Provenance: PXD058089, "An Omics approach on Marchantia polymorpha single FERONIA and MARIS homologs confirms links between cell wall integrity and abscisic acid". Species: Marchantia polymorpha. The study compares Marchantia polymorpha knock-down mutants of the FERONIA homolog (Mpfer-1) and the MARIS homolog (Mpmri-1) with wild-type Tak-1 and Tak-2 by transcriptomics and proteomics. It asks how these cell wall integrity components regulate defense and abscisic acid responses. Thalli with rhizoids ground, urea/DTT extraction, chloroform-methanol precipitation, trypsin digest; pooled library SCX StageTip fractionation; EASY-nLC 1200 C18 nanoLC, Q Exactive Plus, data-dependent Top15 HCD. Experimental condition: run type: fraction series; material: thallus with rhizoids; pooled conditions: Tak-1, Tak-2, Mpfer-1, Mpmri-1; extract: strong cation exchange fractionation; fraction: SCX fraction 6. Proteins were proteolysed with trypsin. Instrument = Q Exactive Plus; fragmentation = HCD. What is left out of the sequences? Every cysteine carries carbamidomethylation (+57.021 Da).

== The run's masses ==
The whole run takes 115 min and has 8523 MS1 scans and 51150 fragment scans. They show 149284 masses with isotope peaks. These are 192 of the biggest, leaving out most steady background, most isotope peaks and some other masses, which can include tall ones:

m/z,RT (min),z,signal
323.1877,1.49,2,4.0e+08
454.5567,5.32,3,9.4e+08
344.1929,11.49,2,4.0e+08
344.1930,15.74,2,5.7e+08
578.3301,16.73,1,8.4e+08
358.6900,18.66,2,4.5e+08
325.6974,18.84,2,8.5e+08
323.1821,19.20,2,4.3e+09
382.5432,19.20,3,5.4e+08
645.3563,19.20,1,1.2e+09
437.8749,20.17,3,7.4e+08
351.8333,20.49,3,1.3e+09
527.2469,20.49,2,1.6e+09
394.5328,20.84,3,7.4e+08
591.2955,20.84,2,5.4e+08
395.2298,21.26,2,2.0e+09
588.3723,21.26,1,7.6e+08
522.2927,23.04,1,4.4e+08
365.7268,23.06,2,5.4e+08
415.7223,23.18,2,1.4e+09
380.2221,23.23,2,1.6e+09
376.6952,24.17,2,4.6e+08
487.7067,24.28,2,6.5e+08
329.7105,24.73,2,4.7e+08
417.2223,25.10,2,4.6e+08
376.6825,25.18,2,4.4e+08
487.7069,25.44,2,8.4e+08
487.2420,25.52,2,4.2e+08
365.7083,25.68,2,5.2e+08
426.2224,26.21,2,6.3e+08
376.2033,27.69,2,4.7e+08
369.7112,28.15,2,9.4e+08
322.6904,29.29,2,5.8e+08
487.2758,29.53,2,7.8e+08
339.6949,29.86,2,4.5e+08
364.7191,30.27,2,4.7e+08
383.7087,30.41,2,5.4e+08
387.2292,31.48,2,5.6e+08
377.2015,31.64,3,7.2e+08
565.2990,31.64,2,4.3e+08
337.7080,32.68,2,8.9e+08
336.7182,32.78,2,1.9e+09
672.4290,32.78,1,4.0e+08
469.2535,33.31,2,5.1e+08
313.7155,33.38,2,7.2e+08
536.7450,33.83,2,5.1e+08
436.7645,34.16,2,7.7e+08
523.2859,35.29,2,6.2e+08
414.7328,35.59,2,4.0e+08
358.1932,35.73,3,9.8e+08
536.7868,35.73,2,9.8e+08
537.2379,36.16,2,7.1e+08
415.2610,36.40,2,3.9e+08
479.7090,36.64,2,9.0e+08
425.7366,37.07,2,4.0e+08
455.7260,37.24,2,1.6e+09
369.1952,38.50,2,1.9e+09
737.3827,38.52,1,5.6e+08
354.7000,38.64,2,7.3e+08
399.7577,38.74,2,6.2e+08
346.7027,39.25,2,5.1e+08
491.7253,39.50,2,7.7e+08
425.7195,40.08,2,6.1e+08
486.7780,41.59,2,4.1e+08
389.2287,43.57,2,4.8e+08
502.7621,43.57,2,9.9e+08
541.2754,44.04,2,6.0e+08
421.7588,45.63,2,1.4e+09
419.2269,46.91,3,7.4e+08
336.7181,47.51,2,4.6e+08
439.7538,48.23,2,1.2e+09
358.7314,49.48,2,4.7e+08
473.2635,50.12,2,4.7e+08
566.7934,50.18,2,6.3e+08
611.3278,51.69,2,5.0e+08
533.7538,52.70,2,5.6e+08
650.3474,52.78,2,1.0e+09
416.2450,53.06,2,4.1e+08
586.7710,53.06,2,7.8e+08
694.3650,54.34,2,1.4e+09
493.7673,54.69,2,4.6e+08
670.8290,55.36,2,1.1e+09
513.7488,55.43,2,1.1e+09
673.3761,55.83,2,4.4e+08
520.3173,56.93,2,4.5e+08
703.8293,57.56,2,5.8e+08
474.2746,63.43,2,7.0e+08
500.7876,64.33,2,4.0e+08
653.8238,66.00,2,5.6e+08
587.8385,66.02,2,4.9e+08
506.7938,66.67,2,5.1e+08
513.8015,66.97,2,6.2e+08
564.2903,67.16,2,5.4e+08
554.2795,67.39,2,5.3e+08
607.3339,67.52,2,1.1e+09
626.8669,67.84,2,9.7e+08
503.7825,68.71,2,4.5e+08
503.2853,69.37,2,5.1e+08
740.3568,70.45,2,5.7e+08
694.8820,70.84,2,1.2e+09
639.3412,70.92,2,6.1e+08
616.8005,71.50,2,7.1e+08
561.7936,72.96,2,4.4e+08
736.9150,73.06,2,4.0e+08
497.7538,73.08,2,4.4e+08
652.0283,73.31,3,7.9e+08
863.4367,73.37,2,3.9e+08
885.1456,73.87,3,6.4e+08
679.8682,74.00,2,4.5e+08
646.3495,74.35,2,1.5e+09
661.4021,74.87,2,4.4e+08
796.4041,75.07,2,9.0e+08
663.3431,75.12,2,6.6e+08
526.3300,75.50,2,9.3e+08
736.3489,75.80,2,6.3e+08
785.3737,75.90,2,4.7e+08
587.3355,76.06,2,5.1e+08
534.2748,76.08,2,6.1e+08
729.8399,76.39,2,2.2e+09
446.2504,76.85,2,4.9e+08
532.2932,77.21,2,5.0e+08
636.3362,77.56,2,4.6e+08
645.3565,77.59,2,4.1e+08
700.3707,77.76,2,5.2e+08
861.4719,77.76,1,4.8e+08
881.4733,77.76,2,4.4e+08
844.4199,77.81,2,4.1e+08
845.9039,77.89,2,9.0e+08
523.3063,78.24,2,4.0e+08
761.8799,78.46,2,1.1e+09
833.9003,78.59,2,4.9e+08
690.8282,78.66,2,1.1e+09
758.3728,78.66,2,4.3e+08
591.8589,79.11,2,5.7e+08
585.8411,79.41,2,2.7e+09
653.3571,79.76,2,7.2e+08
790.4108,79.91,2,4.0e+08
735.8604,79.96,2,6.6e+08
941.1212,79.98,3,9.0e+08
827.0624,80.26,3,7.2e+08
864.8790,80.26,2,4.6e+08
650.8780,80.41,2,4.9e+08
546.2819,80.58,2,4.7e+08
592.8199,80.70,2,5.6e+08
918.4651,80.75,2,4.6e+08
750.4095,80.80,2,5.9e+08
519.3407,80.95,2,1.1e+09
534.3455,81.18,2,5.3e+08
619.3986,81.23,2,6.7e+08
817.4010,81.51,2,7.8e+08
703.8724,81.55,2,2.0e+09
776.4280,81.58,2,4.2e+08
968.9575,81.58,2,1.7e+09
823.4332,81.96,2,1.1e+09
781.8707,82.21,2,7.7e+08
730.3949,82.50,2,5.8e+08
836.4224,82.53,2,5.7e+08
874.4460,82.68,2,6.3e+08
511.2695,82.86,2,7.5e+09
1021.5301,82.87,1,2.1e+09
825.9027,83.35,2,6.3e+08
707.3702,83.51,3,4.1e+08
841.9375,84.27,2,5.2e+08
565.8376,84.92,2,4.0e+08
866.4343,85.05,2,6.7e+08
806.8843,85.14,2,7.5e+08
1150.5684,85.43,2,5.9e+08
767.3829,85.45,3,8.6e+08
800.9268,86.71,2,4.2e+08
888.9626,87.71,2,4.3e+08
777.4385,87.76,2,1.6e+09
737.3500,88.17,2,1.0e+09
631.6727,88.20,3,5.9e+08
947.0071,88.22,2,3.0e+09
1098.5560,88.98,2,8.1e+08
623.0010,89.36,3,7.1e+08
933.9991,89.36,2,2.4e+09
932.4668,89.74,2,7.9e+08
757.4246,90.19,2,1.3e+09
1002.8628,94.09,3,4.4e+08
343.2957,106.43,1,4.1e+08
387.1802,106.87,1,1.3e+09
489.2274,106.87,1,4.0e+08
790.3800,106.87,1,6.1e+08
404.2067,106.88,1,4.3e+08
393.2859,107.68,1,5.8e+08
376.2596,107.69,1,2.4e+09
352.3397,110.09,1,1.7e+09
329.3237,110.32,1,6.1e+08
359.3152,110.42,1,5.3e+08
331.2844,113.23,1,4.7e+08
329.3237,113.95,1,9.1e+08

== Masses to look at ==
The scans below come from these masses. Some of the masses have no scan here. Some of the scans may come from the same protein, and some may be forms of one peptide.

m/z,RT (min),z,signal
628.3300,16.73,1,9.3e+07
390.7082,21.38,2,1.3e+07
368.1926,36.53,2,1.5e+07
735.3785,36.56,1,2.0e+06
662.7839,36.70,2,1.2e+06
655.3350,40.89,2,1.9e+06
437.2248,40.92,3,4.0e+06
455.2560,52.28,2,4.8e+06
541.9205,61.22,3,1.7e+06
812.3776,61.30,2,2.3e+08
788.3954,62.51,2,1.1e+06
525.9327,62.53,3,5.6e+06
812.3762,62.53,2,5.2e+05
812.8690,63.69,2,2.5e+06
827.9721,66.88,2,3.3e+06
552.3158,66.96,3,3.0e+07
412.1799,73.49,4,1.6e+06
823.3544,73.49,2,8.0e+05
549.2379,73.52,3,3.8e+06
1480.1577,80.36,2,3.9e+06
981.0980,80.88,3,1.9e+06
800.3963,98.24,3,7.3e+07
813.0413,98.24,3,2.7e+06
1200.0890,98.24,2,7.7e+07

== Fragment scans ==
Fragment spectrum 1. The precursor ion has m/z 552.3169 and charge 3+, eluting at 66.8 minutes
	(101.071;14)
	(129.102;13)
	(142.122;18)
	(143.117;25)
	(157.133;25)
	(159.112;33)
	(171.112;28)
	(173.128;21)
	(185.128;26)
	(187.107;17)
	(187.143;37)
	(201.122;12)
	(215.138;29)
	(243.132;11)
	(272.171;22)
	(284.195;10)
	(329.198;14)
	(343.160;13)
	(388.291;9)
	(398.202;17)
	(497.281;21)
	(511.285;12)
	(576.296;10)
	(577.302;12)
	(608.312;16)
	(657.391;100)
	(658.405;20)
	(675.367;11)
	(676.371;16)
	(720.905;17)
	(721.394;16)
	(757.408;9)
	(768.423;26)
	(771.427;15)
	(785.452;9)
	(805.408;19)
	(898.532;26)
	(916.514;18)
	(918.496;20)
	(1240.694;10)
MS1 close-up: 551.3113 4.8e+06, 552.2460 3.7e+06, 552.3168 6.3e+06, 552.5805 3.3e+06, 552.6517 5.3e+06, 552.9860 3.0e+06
Peak labels:
388.291  y3 +KLK
657.391  y6 +PGD
329.198  y6^2+
785.452  y7 +Q
898.532  y8 +L
1240.694  y11 +ENV
720.905  y13^2+ +TV
771.427  y14^2+ +T
215.138  b2 +IT
757.408  b7
129.102  y1-H2O
768.423  y7-NH3
187.143  a2
343.160  internal-VEN
398.202  internal-PGDK
511.285  internal-PGDKL
101.071  imm(Q)
Proposed peptide: ITTVENVLQPGDKLK
Assignment confidence: 99%
Source protein: S1 motif domain-containing protein (AXG93_2909s1020, A0A176WBY4)

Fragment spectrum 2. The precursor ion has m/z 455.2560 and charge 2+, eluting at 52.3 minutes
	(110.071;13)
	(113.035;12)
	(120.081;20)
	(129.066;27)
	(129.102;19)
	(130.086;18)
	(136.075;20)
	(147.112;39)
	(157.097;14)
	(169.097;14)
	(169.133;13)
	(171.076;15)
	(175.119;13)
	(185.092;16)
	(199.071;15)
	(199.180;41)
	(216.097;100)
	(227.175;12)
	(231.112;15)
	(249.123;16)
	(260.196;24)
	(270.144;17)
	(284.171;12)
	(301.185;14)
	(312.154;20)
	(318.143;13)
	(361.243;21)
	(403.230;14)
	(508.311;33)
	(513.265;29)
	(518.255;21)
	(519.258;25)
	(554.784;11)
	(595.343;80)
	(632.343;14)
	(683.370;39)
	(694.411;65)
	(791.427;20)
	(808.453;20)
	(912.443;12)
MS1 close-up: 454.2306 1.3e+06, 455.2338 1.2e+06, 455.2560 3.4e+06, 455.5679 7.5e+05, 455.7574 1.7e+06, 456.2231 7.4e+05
Peak labels:
147.112  y1 +K
260.196  y2 +I
361.243  y3 +T
508.311  y4 +F
595.343  y5 +S
694.411  y6 +V
808.453  y7 +N
216.097  b2 +TN
129.102  y1-H2O
130.086  y1-NH3
791.427  y7-NH3
199.071  b2-NH3
231.112  internal-FT-H2O
249.123  internal-FT
120.081  imm(F)
Proposed peptide: TNVSFTIK
Assignment confidence: 99%
Source protein: Fructose-bisphosphate aldolase (AXG93_4542s1060, A0A176W271)

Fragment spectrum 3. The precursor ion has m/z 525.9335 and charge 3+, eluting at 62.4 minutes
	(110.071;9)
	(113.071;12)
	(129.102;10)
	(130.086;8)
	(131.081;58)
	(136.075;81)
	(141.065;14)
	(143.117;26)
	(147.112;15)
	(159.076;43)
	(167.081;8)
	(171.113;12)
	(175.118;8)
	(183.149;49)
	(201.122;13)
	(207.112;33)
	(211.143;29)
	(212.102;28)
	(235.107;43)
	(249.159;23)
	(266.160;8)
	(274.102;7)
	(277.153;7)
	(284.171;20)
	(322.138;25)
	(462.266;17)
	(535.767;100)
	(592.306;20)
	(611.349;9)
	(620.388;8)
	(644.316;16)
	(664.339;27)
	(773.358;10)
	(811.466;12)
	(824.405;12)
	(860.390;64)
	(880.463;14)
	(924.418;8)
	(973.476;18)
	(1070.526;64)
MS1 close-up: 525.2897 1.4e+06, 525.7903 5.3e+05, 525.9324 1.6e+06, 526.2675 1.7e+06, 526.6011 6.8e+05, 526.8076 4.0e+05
Peak labels:
147.112  y1 +K
284.171  y2 +H
644.316  y5 +SCI
773.358  y6 +E
860.390  y7 +S
973.476  y8 +L
1070.526  y9 +P
535.767  y9^2+
592.306  y10^2+ +L
159.076  b2 +AS
129.102  y1-H2O
130.086  y1-NH3
266.160  y2-H2O
141.065  b2-H2O
212.102  b3-H2O
131.081  a2
183.149  internal-LP-CO
201.122  internal-LS
207.112  internal-AY-CO
211.143  internal-LP
235.107  internal-AY
249.159  internal-YL-CO
277.153  internal-YL
322.138  internal-SAY
110.071  imm(H)
136.075  imm(Y)
Proposed peptide: ASAYLPLSESCIHK
Assignment confidence: 99%
Source protein: S1 motif domain-containing protein (AXG93_2909s1020, A0A176WBY4)

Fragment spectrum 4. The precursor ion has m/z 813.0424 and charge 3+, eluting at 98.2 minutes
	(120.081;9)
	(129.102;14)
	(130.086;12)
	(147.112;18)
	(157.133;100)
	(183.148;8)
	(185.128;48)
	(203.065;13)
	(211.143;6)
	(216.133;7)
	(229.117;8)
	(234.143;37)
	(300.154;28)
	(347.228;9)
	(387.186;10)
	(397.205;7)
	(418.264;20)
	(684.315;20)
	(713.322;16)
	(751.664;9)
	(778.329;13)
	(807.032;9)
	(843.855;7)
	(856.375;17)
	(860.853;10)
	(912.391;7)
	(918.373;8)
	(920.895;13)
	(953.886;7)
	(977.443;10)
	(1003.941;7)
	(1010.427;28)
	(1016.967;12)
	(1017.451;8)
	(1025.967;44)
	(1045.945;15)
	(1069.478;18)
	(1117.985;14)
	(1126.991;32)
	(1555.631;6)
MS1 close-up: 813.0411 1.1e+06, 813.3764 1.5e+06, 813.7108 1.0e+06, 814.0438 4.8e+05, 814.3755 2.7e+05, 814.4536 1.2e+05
Peak labels: none made
Proposed peptide: unassigned

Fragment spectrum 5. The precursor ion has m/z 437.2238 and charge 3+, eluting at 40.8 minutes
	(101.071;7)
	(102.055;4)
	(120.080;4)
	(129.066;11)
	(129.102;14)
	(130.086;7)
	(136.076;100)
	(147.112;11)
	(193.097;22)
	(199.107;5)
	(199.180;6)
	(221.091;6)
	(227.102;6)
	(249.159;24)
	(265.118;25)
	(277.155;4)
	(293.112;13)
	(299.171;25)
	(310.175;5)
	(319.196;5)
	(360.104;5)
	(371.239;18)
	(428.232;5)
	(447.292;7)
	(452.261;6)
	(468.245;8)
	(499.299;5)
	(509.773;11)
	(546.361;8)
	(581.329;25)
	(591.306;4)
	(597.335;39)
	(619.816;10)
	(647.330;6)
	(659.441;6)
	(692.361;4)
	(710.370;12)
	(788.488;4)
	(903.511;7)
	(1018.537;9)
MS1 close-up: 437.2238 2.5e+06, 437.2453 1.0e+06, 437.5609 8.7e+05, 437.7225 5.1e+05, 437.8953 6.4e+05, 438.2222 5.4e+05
Peak labels:
147.112  y1 +K
319.196  y3 +TA
447.292  y4 +K
546.361  y5 +V
659.441  y6 +L
788.488  y7 +E
903.511  y8 +D
452.261  y8^2+
1018.537  y9 +D
509.773  y9^2+
591.306  y10^2+ +Y
619.816  y11^2+ +G
129.066  b2 +AG
129.102  y1-H2O
130.086  y1-NH3
101.071  a2
193.097  internal-GY-CO
221.091  internal-GY
360.104  internal-DDE
102.055  imm(E)
136.076  imm(Y)
Proposed peptide: AGYDDELVKTAK
Assignment confidence: 90%
Source protein: Fructose-bisphosphate aldolase (AXG93_4542s1060, A0A176W271)

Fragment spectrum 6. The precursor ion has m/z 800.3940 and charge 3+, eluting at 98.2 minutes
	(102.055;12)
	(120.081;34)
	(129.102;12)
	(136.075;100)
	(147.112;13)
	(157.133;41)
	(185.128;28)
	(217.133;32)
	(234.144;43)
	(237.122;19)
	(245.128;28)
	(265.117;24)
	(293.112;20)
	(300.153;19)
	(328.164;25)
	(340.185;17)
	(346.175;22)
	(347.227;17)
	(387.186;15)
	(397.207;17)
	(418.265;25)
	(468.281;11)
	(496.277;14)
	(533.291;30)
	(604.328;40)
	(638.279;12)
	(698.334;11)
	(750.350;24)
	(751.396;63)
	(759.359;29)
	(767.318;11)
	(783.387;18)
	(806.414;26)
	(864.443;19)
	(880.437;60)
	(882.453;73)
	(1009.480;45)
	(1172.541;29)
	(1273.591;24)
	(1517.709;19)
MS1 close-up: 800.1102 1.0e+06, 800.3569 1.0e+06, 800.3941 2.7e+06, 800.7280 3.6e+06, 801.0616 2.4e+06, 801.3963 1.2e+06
Peak labels:
147.112  y1 +K
234.144  y2 +S
347.227  y3 +L
418.265  y4 +A
533.291  y5 +D
604.328  y6 +A
751.396  y7 +F
880.437  y8 +E
1009.480  y9 +E
1172.541  y10 +Y
1273.591  y11 +T
1517.709  y13 +PF
759.359  y13^2+
185.128  b2 +AL
300.153  b3 +D
387.186  b4 +S
783.387  b8
882.453  b9 +V
129.102  y1-H2O
750.350  y13-H2O^2+
864.443  b9-H2O
157.133  a2
217.133  internal-PF-CO
237.122  internal-TY-CO
245.128  internal-PF
265.117  internal-TY
293.112  internal-YE
328.164  internal-PFT-H2O
340.185  internal-PLE
346.175  internal-PFT
397.207  internal-PLEG
496.277  internal-PLEGV
638.279  internal-PFTYE
767.318  internal-PFTYEE
102.055  imm(E)
120.081  imm(F)
136.075  imm(Y)
Proposed peptide: ALDSPLEGVPFTYEEFADALSK
Assignment confidence: 99%
Source protein: S1 motif domain-containing protein (AXG93_2909s1020, A0A176WBY4)

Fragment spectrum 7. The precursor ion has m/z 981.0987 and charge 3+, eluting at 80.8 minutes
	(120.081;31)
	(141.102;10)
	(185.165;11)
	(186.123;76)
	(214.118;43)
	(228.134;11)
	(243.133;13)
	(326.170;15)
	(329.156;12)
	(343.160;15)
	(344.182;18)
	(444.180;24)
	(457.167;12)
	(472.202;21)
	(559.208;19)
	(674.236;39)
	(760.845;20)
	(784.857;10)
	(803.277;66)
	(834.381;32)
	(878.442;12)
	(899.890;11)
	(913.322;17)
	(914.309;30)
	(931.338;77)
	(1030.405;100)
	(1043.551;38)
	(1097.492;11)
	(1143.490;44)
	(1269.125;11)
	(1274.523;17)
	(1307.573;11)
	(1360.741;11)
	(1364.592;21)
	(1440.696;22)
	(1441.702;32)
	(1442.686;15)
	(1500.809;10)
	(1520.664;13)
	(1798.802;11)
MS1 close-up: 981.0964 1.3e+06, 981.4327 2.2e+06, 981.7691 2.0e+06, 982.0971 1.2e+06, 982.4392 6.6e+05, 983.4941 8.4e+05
Peak labels:
329.156  y3 +N[Ammonia-loss]GR
444.180  y4 +D
559.208  y5 +D
674.236  y6 +D
803.277  y7 +E
931.338  y8 +Q
1030.405  y9 +V
1143.490  y10 +I
1274.523  y11 +M
1364.592  y24^2+
214.118  b2 +NV
343.160  b3 +E
472.202  b4 +E
878.442  b8
760.845  b14^2+
834.381  b15^2+ +F
1798.802  b16 +M
899.890  b16^2+
913.322  y8-H2O
914.309  y8-NH3
457.167  y8-H2O^2+
186.123  a2
228.134  internal-VQ
120.081  imm(F)
Proposed peptide: NVEEVGLHPGTEEEFMIVQEDDDN[Ammonia-loss]GR
Assignment confidence: 70%
Source protein: S1 motif domain-containing protein (AXG93_2909s1020, A0A176WBY4), if the peptide is right

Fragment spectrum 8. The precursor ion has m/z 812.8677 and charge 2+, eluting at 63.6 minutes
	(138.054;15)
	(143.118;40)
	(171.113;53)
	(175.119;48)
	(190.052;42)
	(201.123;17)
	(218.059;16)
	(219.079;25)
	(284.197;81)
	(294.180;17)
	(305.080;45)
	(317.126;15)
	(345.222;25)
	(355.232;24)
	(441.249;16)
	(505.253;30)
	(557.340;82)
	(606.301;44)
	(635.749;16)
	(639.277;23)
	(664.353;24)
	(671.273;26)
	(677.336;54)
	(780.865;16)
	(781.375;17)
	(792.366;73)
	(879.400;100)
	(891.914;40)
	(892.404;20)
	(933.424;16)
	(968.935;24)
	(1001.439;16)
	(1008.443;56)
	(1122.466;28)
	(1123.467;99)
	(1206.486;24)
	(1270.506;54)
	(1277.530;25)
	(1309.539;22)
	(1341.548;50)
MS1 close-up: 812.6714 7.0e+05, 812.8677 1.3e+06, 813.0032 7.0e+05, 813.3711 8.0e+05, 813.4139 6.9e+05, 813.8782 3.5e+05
Peak labels:
175.119  y1 +R
345.222  y3 +GL
505.253  y4 +C
606.301  y5 +T
677.336  y6 +A
792.366  y7 +N[Deamidated]
879.400  y8 +S
1008.443  y9 +E
1123.467  y10 +D
1270.506  y11 +M[Oxidation]
635.749  y11^2+
1341.548  y12 +A
671.273  y12^2+
171.113  b2 +GI
284.197  b3 +L
355.232  b4 +A
639.277  y12-CH4SO^2+
143.118  a2
780.865  precursor-CH4SO^2+
218.059  internal-CG
219.079  internal-AM[Oxidation]
Proposed peptide: GILAM[Oxidation]DESN[Deamidated]ATCGLR
Assignment confidence: 99%
Source protein: Fructose-bisphosphate aldolase (AXG93_4542s1060, A0A176W271)

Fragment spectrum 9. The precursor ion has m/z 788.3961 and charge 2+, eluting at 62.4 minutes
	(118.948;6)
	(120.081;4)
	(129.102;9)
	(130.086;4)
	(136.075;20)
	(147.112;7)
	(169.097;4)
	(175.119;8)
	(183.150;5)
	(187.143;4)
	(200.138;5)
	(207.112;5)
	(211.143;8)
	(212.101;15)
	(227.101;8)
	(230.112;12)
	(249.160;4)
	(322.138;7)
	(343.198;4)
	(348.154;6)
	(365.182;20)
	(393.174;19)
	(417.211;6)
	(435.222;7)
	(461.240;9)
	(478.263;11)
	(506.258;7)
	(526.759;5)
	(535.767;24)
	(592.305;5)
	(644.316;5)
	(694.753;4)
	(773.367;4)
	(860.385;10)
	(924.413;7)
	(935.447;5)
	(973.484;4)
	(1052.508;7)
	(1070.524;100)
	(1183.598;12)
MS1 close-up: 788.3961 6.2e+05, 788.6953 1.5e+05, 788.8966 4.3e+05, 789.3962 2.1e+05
Same neutral mass as scan 3, in a different charge state and at about the same time. Shared peaks include scan 3's y1, y5, y6, y7, y8, y9, y9^2+ and y10^2+.
Peak labels:
147.112  y1 +K
644.316  y5
773.367  y6 +E
860.385  y7 +S
973.484  y8 +L
1070.524  y9 +P
535.767  y9^2+
1183.598  y10 +L
592.305  y10^2+
230.112  b3 +ASA
393.174  b4 +Y
506.258  b5 +L
129.102  y1-H2O
130.086  y1-NH3
1052.508  y9-H2O
526.759  y9-H2O^2+
212.101  b3-H2O
365.182  a4
478.263  a5
183.150  internal-LP-CO
211.143  internal-LP
322.138  internal-SAY
435.222  internal-SAYL
136.075  imm(Y)
Proposed peptide: ASAYLPLSESCIHK
Assignment confidence: 99%
Source protein: S1 motif domain-containing protein (AXG93_2909s1020, A0A176WBY4)

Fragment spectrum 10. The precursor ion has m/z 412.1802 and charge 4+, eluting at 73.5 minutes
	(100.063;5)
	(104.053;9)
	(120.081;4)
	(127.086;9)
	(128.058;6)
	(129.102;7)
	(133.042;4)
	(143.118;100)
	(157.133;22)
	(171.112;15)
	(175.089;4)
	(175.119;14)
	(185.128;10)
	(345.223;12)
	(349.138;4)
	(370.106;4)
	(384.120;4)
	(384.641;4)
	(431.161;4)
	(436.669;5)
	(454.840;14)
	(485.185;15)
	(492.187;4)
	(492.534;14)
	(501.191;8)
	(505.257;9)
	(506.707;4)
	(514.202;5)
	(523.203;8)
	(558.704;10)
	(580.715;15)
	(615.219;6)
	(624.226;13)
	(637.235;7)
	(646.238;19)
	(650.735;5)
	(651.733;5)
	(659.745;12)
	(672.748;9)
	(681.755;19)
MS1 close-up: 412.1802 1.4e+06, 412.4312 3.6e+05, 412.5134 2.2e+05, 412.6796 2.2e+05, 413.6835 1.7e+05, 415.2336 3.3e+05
Relative to scan 8, the neutral mass is about 20.97 Da heavier. The peaks in common include that scan's b2, y1, y3 and y4. Shifted by that mass, divided by the ion's charge: that scan's y11^2+ to 646.238, y12^2+ to 681.755.
Peak labels:
175.119  y1 +R
345.223  y3 +GL
505.257  y4 +C
523.203  y9^2+
580.715  y10^2+ +D
646.238  y11^2+ +M
681.755  y12^2+ +A
171.112  b2 +GI
514.202  y9-H2O^2+
637.235  y11-H2O^2+
672.748  y12-H2O^2+
143.118  a2
157.133  internal-LA-CO
185.128  internal-LA
104.053  imm(M)
133.042  imm(C(cam))
Proposed peptide: GILAMDESNATCGLR, carrying a calcium ion in place of two protons (+37.947 Da) at an undetermined site
Assignment confidence: 90%
Source protein: Fructose-bisphosphate aldolase (AXG93_4542s1060, A0A176W271)

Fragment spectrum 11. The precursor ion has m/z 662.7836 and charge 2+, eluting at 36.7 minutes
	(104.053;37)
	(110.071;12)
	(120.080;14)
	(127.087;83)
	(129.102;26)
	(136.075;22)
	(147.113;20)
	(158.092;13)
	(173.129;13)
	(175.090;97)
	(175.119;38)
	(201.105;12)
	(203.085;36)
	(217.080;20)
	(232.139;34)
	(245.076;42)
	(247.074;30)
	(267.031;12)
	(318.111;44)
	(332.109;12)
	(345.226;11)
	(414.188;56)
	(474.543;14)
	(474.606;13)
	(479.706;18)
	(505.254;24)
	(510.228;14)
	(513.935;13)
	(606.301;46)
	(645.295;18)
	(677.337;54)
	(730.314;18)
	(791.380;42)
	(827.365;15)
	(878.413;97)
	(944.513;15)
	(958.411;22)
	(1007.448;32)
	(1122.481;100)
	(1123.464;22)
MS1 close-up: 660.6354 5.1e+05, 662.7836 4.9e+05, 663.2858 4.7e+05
Relative to scan 10, the neutral mass is about 321.14 Da lighter. Shared peaks include that scan's y1, y3 and y4.
Peak labels:
175.119  y1 +R
345.226  y3 +GL
505.254  y4 +C
606.301  y5 +T
677.337  y6 +A
791.380  y7 +N
878.413  y8 +S
1007.448  y9 +E
1122.481  y10 +D
203.085  b2 +AM
318.111  b3 +D
158.092  y1-NH3
175.090  a2
217.080  internal-ES
245.076  internal-DE
247.074  internal-MD
332.109  internal-DES
104.053  imm(M)
Proposed peptide: AMDESNATCGLR
Assignment confidence: 99%
Source protein: Fructose-bisphosphate aldolase (AXG93_4542s1060, A0A176W271)

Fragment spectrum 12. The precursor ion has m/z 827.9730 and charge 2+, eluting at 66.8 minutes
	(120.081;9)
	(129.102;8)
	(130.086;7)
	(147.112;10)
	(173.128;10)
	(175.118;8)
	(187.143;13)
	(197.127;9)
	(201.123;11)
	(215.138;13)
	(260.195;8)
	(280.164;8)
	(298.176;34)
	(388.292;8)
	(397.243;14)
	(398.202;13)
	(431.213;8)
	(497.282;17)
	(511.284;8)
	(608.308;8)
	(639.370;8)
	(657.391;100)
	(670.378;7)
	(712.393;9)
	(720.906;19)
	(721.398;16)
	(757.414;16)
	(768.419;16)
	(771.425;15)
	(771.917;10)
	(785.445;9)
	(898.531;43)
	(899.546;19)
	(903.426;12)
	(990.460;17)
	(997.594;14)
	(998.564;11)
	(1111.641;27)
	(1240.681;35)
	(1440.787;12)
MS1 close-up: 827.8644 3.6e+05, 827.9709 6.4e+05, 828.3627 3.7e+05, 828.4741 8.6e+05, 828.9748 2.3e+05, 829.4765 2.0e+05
Same neutral mass as scan 1, in a different charge state and at about the same time. Recurring here: that scan's b7, y3, y6, y7, y8, y11, y13^2+ and y14^2+.
Peak labels:
147.112  y1 +K
260.195  y2 +L
388.292  y3 +K
657.391  y6 +PGD
785.445  y7 +Q
898.531  y8 +L
997.594  y9 +V
1111.641  y10 +N
1240.681  y11 +E
670.378  y12^2+ +V
1440.787  y13 +T
720.906  y13^2+
771.425  y14^2+ +T
215.138  b2 +IT
757.414  b7
129.102  y1-H2O
130.086  y1-NH3
639.370  y6-H2O
768.419  y7-NH3
712.393  y13-NH3^2+
197.127  b2-H2O
298.176  b3-H2O
397.243  b4-H2O
187.143  a2
173.128  internal-TV-CO
201.123  internal-TV
398.202  internal-PGDK
431.213  internal-TTVE
511.284  internal-PGDKL
Proposed peptide: ITTVENVLQPGDKLK
Assignment confidence: 99%
Source protein: S1 motif domain-containing protein (AXG93_2909s1020, A0A176WBY4)

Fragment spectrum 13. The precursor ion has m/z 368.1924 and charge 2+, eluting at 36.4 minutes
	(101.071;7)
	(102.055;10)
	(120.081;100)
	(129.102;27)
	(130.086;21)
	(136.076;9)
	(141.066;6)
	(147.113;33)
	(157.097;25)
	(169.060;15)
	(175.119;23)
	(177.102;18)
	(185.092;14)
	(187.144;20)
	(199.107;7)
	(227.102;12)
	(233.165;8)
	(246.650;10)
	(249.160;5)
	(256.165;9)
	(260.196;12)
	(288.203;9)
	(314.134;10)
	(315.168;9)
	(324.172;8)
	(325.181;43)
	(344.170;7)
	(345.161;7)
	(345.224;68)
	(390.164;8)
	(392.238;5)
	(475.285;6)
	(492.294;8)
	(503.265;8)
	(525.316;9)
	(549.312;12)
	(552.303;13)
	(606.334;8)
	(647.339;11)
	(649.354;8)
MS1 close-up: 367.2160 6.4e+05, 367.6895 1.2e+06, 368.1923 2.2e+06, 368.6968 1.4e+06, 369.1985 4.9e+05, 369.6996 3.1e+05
Peak labels:
175.119  y1 +R
288.203  y2 +L
345.224  y3 +G
492.294  y4 +F
246.650  y4^2+
549.312  y5 +G
606.334  y6 +G
169.060  b2-H2O
102.055  a1
120.081  imm(F)
Proposed peptide: EGGFGLR
Assignment confidence: 99%
Source protein: S1 motif domain-containing protein (AXG93_2909s1020, A0A176WBY4)

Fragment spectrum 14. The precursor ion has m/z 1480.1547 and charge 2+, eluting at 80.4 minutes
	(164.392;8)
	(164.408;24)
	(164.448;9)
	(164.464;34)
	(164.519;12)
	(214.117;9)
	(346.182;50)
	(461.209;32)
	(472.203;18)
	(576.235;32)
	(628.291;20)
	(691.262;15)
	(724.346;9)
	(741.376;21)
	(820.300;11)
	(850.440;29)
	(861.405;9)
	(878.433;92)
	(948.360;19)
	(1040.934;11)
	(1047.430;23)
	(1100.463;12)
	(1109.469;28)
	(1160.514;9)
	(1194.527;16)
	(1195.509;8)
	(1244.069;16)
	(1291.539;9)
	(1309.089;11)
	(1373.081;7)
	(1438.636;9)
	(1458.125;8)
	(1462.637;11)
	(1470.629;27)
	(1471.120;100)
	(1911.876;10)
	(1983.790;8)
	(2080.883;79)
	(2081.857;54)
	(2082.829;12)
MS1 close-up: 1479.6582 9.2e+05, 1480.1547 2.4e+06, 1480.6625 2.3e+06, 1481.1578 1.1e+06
Peak labels:
346.182  y3 +NGR
461.209  y4 +D
576.235  y5 +D
691.262  y6 +D
820.300  y7 +E
948.360  y8 +Q
1047.430  y9 +V
1160.514  y10 +I
1291.539  y11 +M
1438.636  y12 +F
2080.883  y18
1040.934  y18^2+
1109.469  y19^2+ +H
1194.527  y21^2+ +GL
1373.081  y24^2+ +EEV
214.117  b2 +NV
472.203  b4 +EE
628.291  b6 +VG
741.376  b7 +L
878.433  b8 +H
1911.876  b17
1100.463  y19-H2O^2+
724.346  b7-NH3
861.405  b8-NH3
850.440  a8
1470.629  precursor-H2O^2+
1471.120  precursor-NH3^2+
Proposed peptide: NVEEVGLHPGTEEEFMIVQEDDDNGR via the M+1 peak
Assignment confidence: 99%
Source protein: S1 motif domain-containing protein (AXG93_2909s1020, A0A176WBY4)

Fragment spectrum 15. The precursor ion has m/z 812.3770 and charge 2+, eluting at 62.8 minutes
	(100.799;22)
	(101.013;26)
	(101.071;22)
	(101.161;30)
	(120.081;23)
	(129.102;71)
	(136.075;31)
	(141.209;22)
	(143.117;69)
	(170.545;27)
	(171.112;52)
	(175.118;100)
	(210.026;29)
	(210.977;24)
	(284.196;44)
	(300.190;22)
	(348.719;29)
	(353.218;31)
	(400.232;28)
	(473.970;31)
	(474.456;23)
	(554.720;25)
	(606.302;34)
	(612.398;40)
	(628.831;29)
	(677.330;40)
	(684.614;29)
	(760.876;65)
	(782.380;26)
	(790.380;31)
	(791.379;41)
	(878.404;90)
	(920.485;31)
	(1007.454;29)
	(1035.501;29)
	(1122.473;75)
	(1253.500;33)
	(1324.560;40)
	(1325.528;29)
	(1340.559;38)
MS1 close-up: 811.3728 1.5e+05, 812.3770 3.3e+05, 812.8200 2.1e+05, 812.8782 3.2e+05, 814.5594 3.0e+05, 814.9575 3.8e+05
Against scan 8, the neutral mass is about 0.98 Da lighter. Shared peaks include scan 8's b2, b3, y1, y5 and y6. Shifted by that mass: scan 8's y7 to 791.379, y8 to 878.404, y9 to 1007.454, y10 to 1122.473, y12 to 1340.559.
Peak labels:
175.118  y1 +R
606.302  y5
677.330  y6 +A
791.379  y7 +N
878.404  y8 +S
1007.454  y9 +E
1122.473  y10 +D
1340.559  y12 +AM[Oxidation]
171.112  b2 +GI
284.196  b3 +L
143.117  a2
Proposed peptide: GILAM[Oxidation]DESNATCGLR
Assignment confidence: 99%
Source protein: Fructose-bisphosphate aldolase (AXG93_4542s1060, A0A176W271)

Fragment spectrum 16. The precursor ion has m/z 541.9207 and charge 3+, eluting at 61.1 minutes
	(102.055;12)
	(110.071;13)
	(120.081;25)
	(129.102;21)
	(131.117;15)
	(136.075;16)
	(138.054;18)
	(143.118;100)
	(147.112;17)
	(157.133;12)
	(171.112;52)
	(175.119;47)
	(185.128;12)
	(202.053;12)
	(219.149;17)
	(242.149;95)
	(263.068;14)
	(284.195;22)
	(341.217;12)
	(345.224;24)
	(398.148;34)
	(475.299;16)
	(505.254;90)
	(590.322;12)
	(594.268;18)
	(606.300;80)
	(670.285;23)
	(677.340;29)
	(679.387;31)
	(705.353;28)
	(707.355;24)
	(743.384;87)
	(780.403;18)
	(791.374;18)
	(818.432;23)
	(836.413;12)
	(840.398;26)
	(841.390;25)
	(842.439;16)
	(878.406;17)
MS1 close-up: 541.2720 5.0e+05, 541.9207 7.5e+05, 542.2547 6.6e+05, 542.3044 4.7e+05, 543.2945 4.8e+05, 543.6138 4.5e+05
The same neutral mass as scan 15, at another charge, but 2 min earlier. Recurring here: that scan's b2, b3, y1, y5, y6, y7 and y8.
Peak labels:
175.119  y1 +R
345.224  y3 +GL
505.254  y4 +C
606.300  y5 +T
677.340  y6 +A
791.374  y7 +N
878.406  y8 +S
171.112  b2 +GI
284.195  b3 +L
143.118  a2
157.133  internal-LA-CO
185.128  internal-LA
263.068  internal-M[Oxidation]D
102.055  imm(E)
Proposed peptide: GILAM[Oxidation]DESNATCGLR
Assignment confidence: 99%
Source protein: Fructose-bisphosphate aldolase (AXG93_4542s1060, A0A176W271)

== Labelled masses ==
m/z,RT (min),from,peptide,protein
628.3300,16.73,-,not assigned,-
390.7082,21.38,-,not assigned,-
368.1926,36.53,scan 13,EGGFGLR,S1 motif domain-containing protein (A0A176WBY4)
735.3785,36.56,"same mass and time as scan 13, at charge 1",EGGFGLR,S1 motif domain-containing protein (A0A176WBY4)
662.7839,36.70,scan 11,AMDESNATCGLR,Fructose-bisphosphate aldolase (A0A176W271)
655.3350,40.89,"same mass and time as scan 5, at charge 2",AGYDDELVKTAK,Fructose-bisphosphate aldolase (A0A176W271)
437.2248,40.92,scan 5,AGYDDELVKTAK,Fructose-bisphosphate aldolase (A0A176W271)
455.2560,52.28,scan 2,TNVSFTIK,Fructose-bisphosphate aldolase (A0A176W271)
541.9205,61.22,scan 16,GILAM[Oxidation]DESNATCGLR,Fructose-bisphosphate aldolase (A0A176W271)
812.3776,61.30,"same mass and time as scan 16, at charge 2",GILAM[Oxidation]DESNATCGLR,Fructose-bisphosphate aldolase (A0A176W271)
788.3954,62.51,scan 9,ASAYLPLSESCIHK,S1 motif domain-containing protein (A0A176WBY4)
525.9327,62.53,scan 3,ASAYLPLSESCIHK,S1 motif domain-containing protein (A0A176WBY4)
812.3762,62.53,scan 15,GILAM[Oxidation]DESNATCGLR,Fructose-bisphosphate aldolase (A0A176W271)
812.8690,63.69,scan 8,GILAM[Oxidation]DESN[Deamidated]ATCGLR,Fructose-bisphosphate aldolase (A0A176W271)
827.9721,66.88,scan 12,ITTVENVLQPGDKLK,S1 motif domain-containing protein (A0A176WBY4)
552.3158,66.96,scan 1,ITTVENVLQPGDKLK,S1 motif domain-containing protein (A0A176WBY4)
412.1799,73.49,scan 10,GILAMDESNATCGLR with a calcium ion in place of two protons (+37.947 Da) (unlocalised),Fructose-bisphosphate aldolase (A0A176W271)
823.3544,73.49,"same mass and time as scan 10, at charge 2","GILAMDESNATCGLR plus a calcium ion in place of two protons (+37.947 Da), site not determined",Fructose-bisphosphate aldolase (A0A176W271)
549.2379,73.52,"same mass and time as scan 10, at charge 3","GILAMDESNATCGLR, carrying a calcium ion in place of two protons (+37.947 Da) at an undetermined site",Fructose-bisphosphate aldolase (A0A176W271)
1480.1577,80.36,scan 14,NVEEVGLHPGTEEEFMIVQEDDDNGR via the M+1 peak,S1 motif domain-containing protein (A0A176WBY4)
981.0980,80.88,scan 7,NVEEVGLHPGTEEEFMIVQEDDDN[Ammonia-loss]GR (uncertain),"S1 motif domain-containing protein (A0A176WBY4), if the peptide is right"
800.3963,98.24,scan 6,ALDSPLEGVPFTYEEFADALSK,S1 motif domain-containing protein (A0A176WBY4)
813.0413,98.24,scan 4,not assigned,-
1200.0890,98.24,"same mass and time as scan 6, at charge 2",ALDSPLEGVPFTYEEFADALSK,S1 motif domain-containing protein (A0A176WBY4)

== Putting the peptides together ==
- Scans 1, 3, 6, 9, 12, 13 and 14: 5 peptides of S1 motif domain-containing protein (AXG93_2909s1020, A0A176WBY4). These scans cover residues 84-105, 136-149, 152-177, 287-301 and 367-373 of its 399 residues. Scan 7 may belong here too.
- Scans 2, 5, 8, 10, 11, 15 and 16: 4 peptides of Fructose-bisphosphate aldolase (AXG93_4542s1060, A0A176W271). These scans cover residues 40-47, 49-60 and 68-82 of its 398 residues.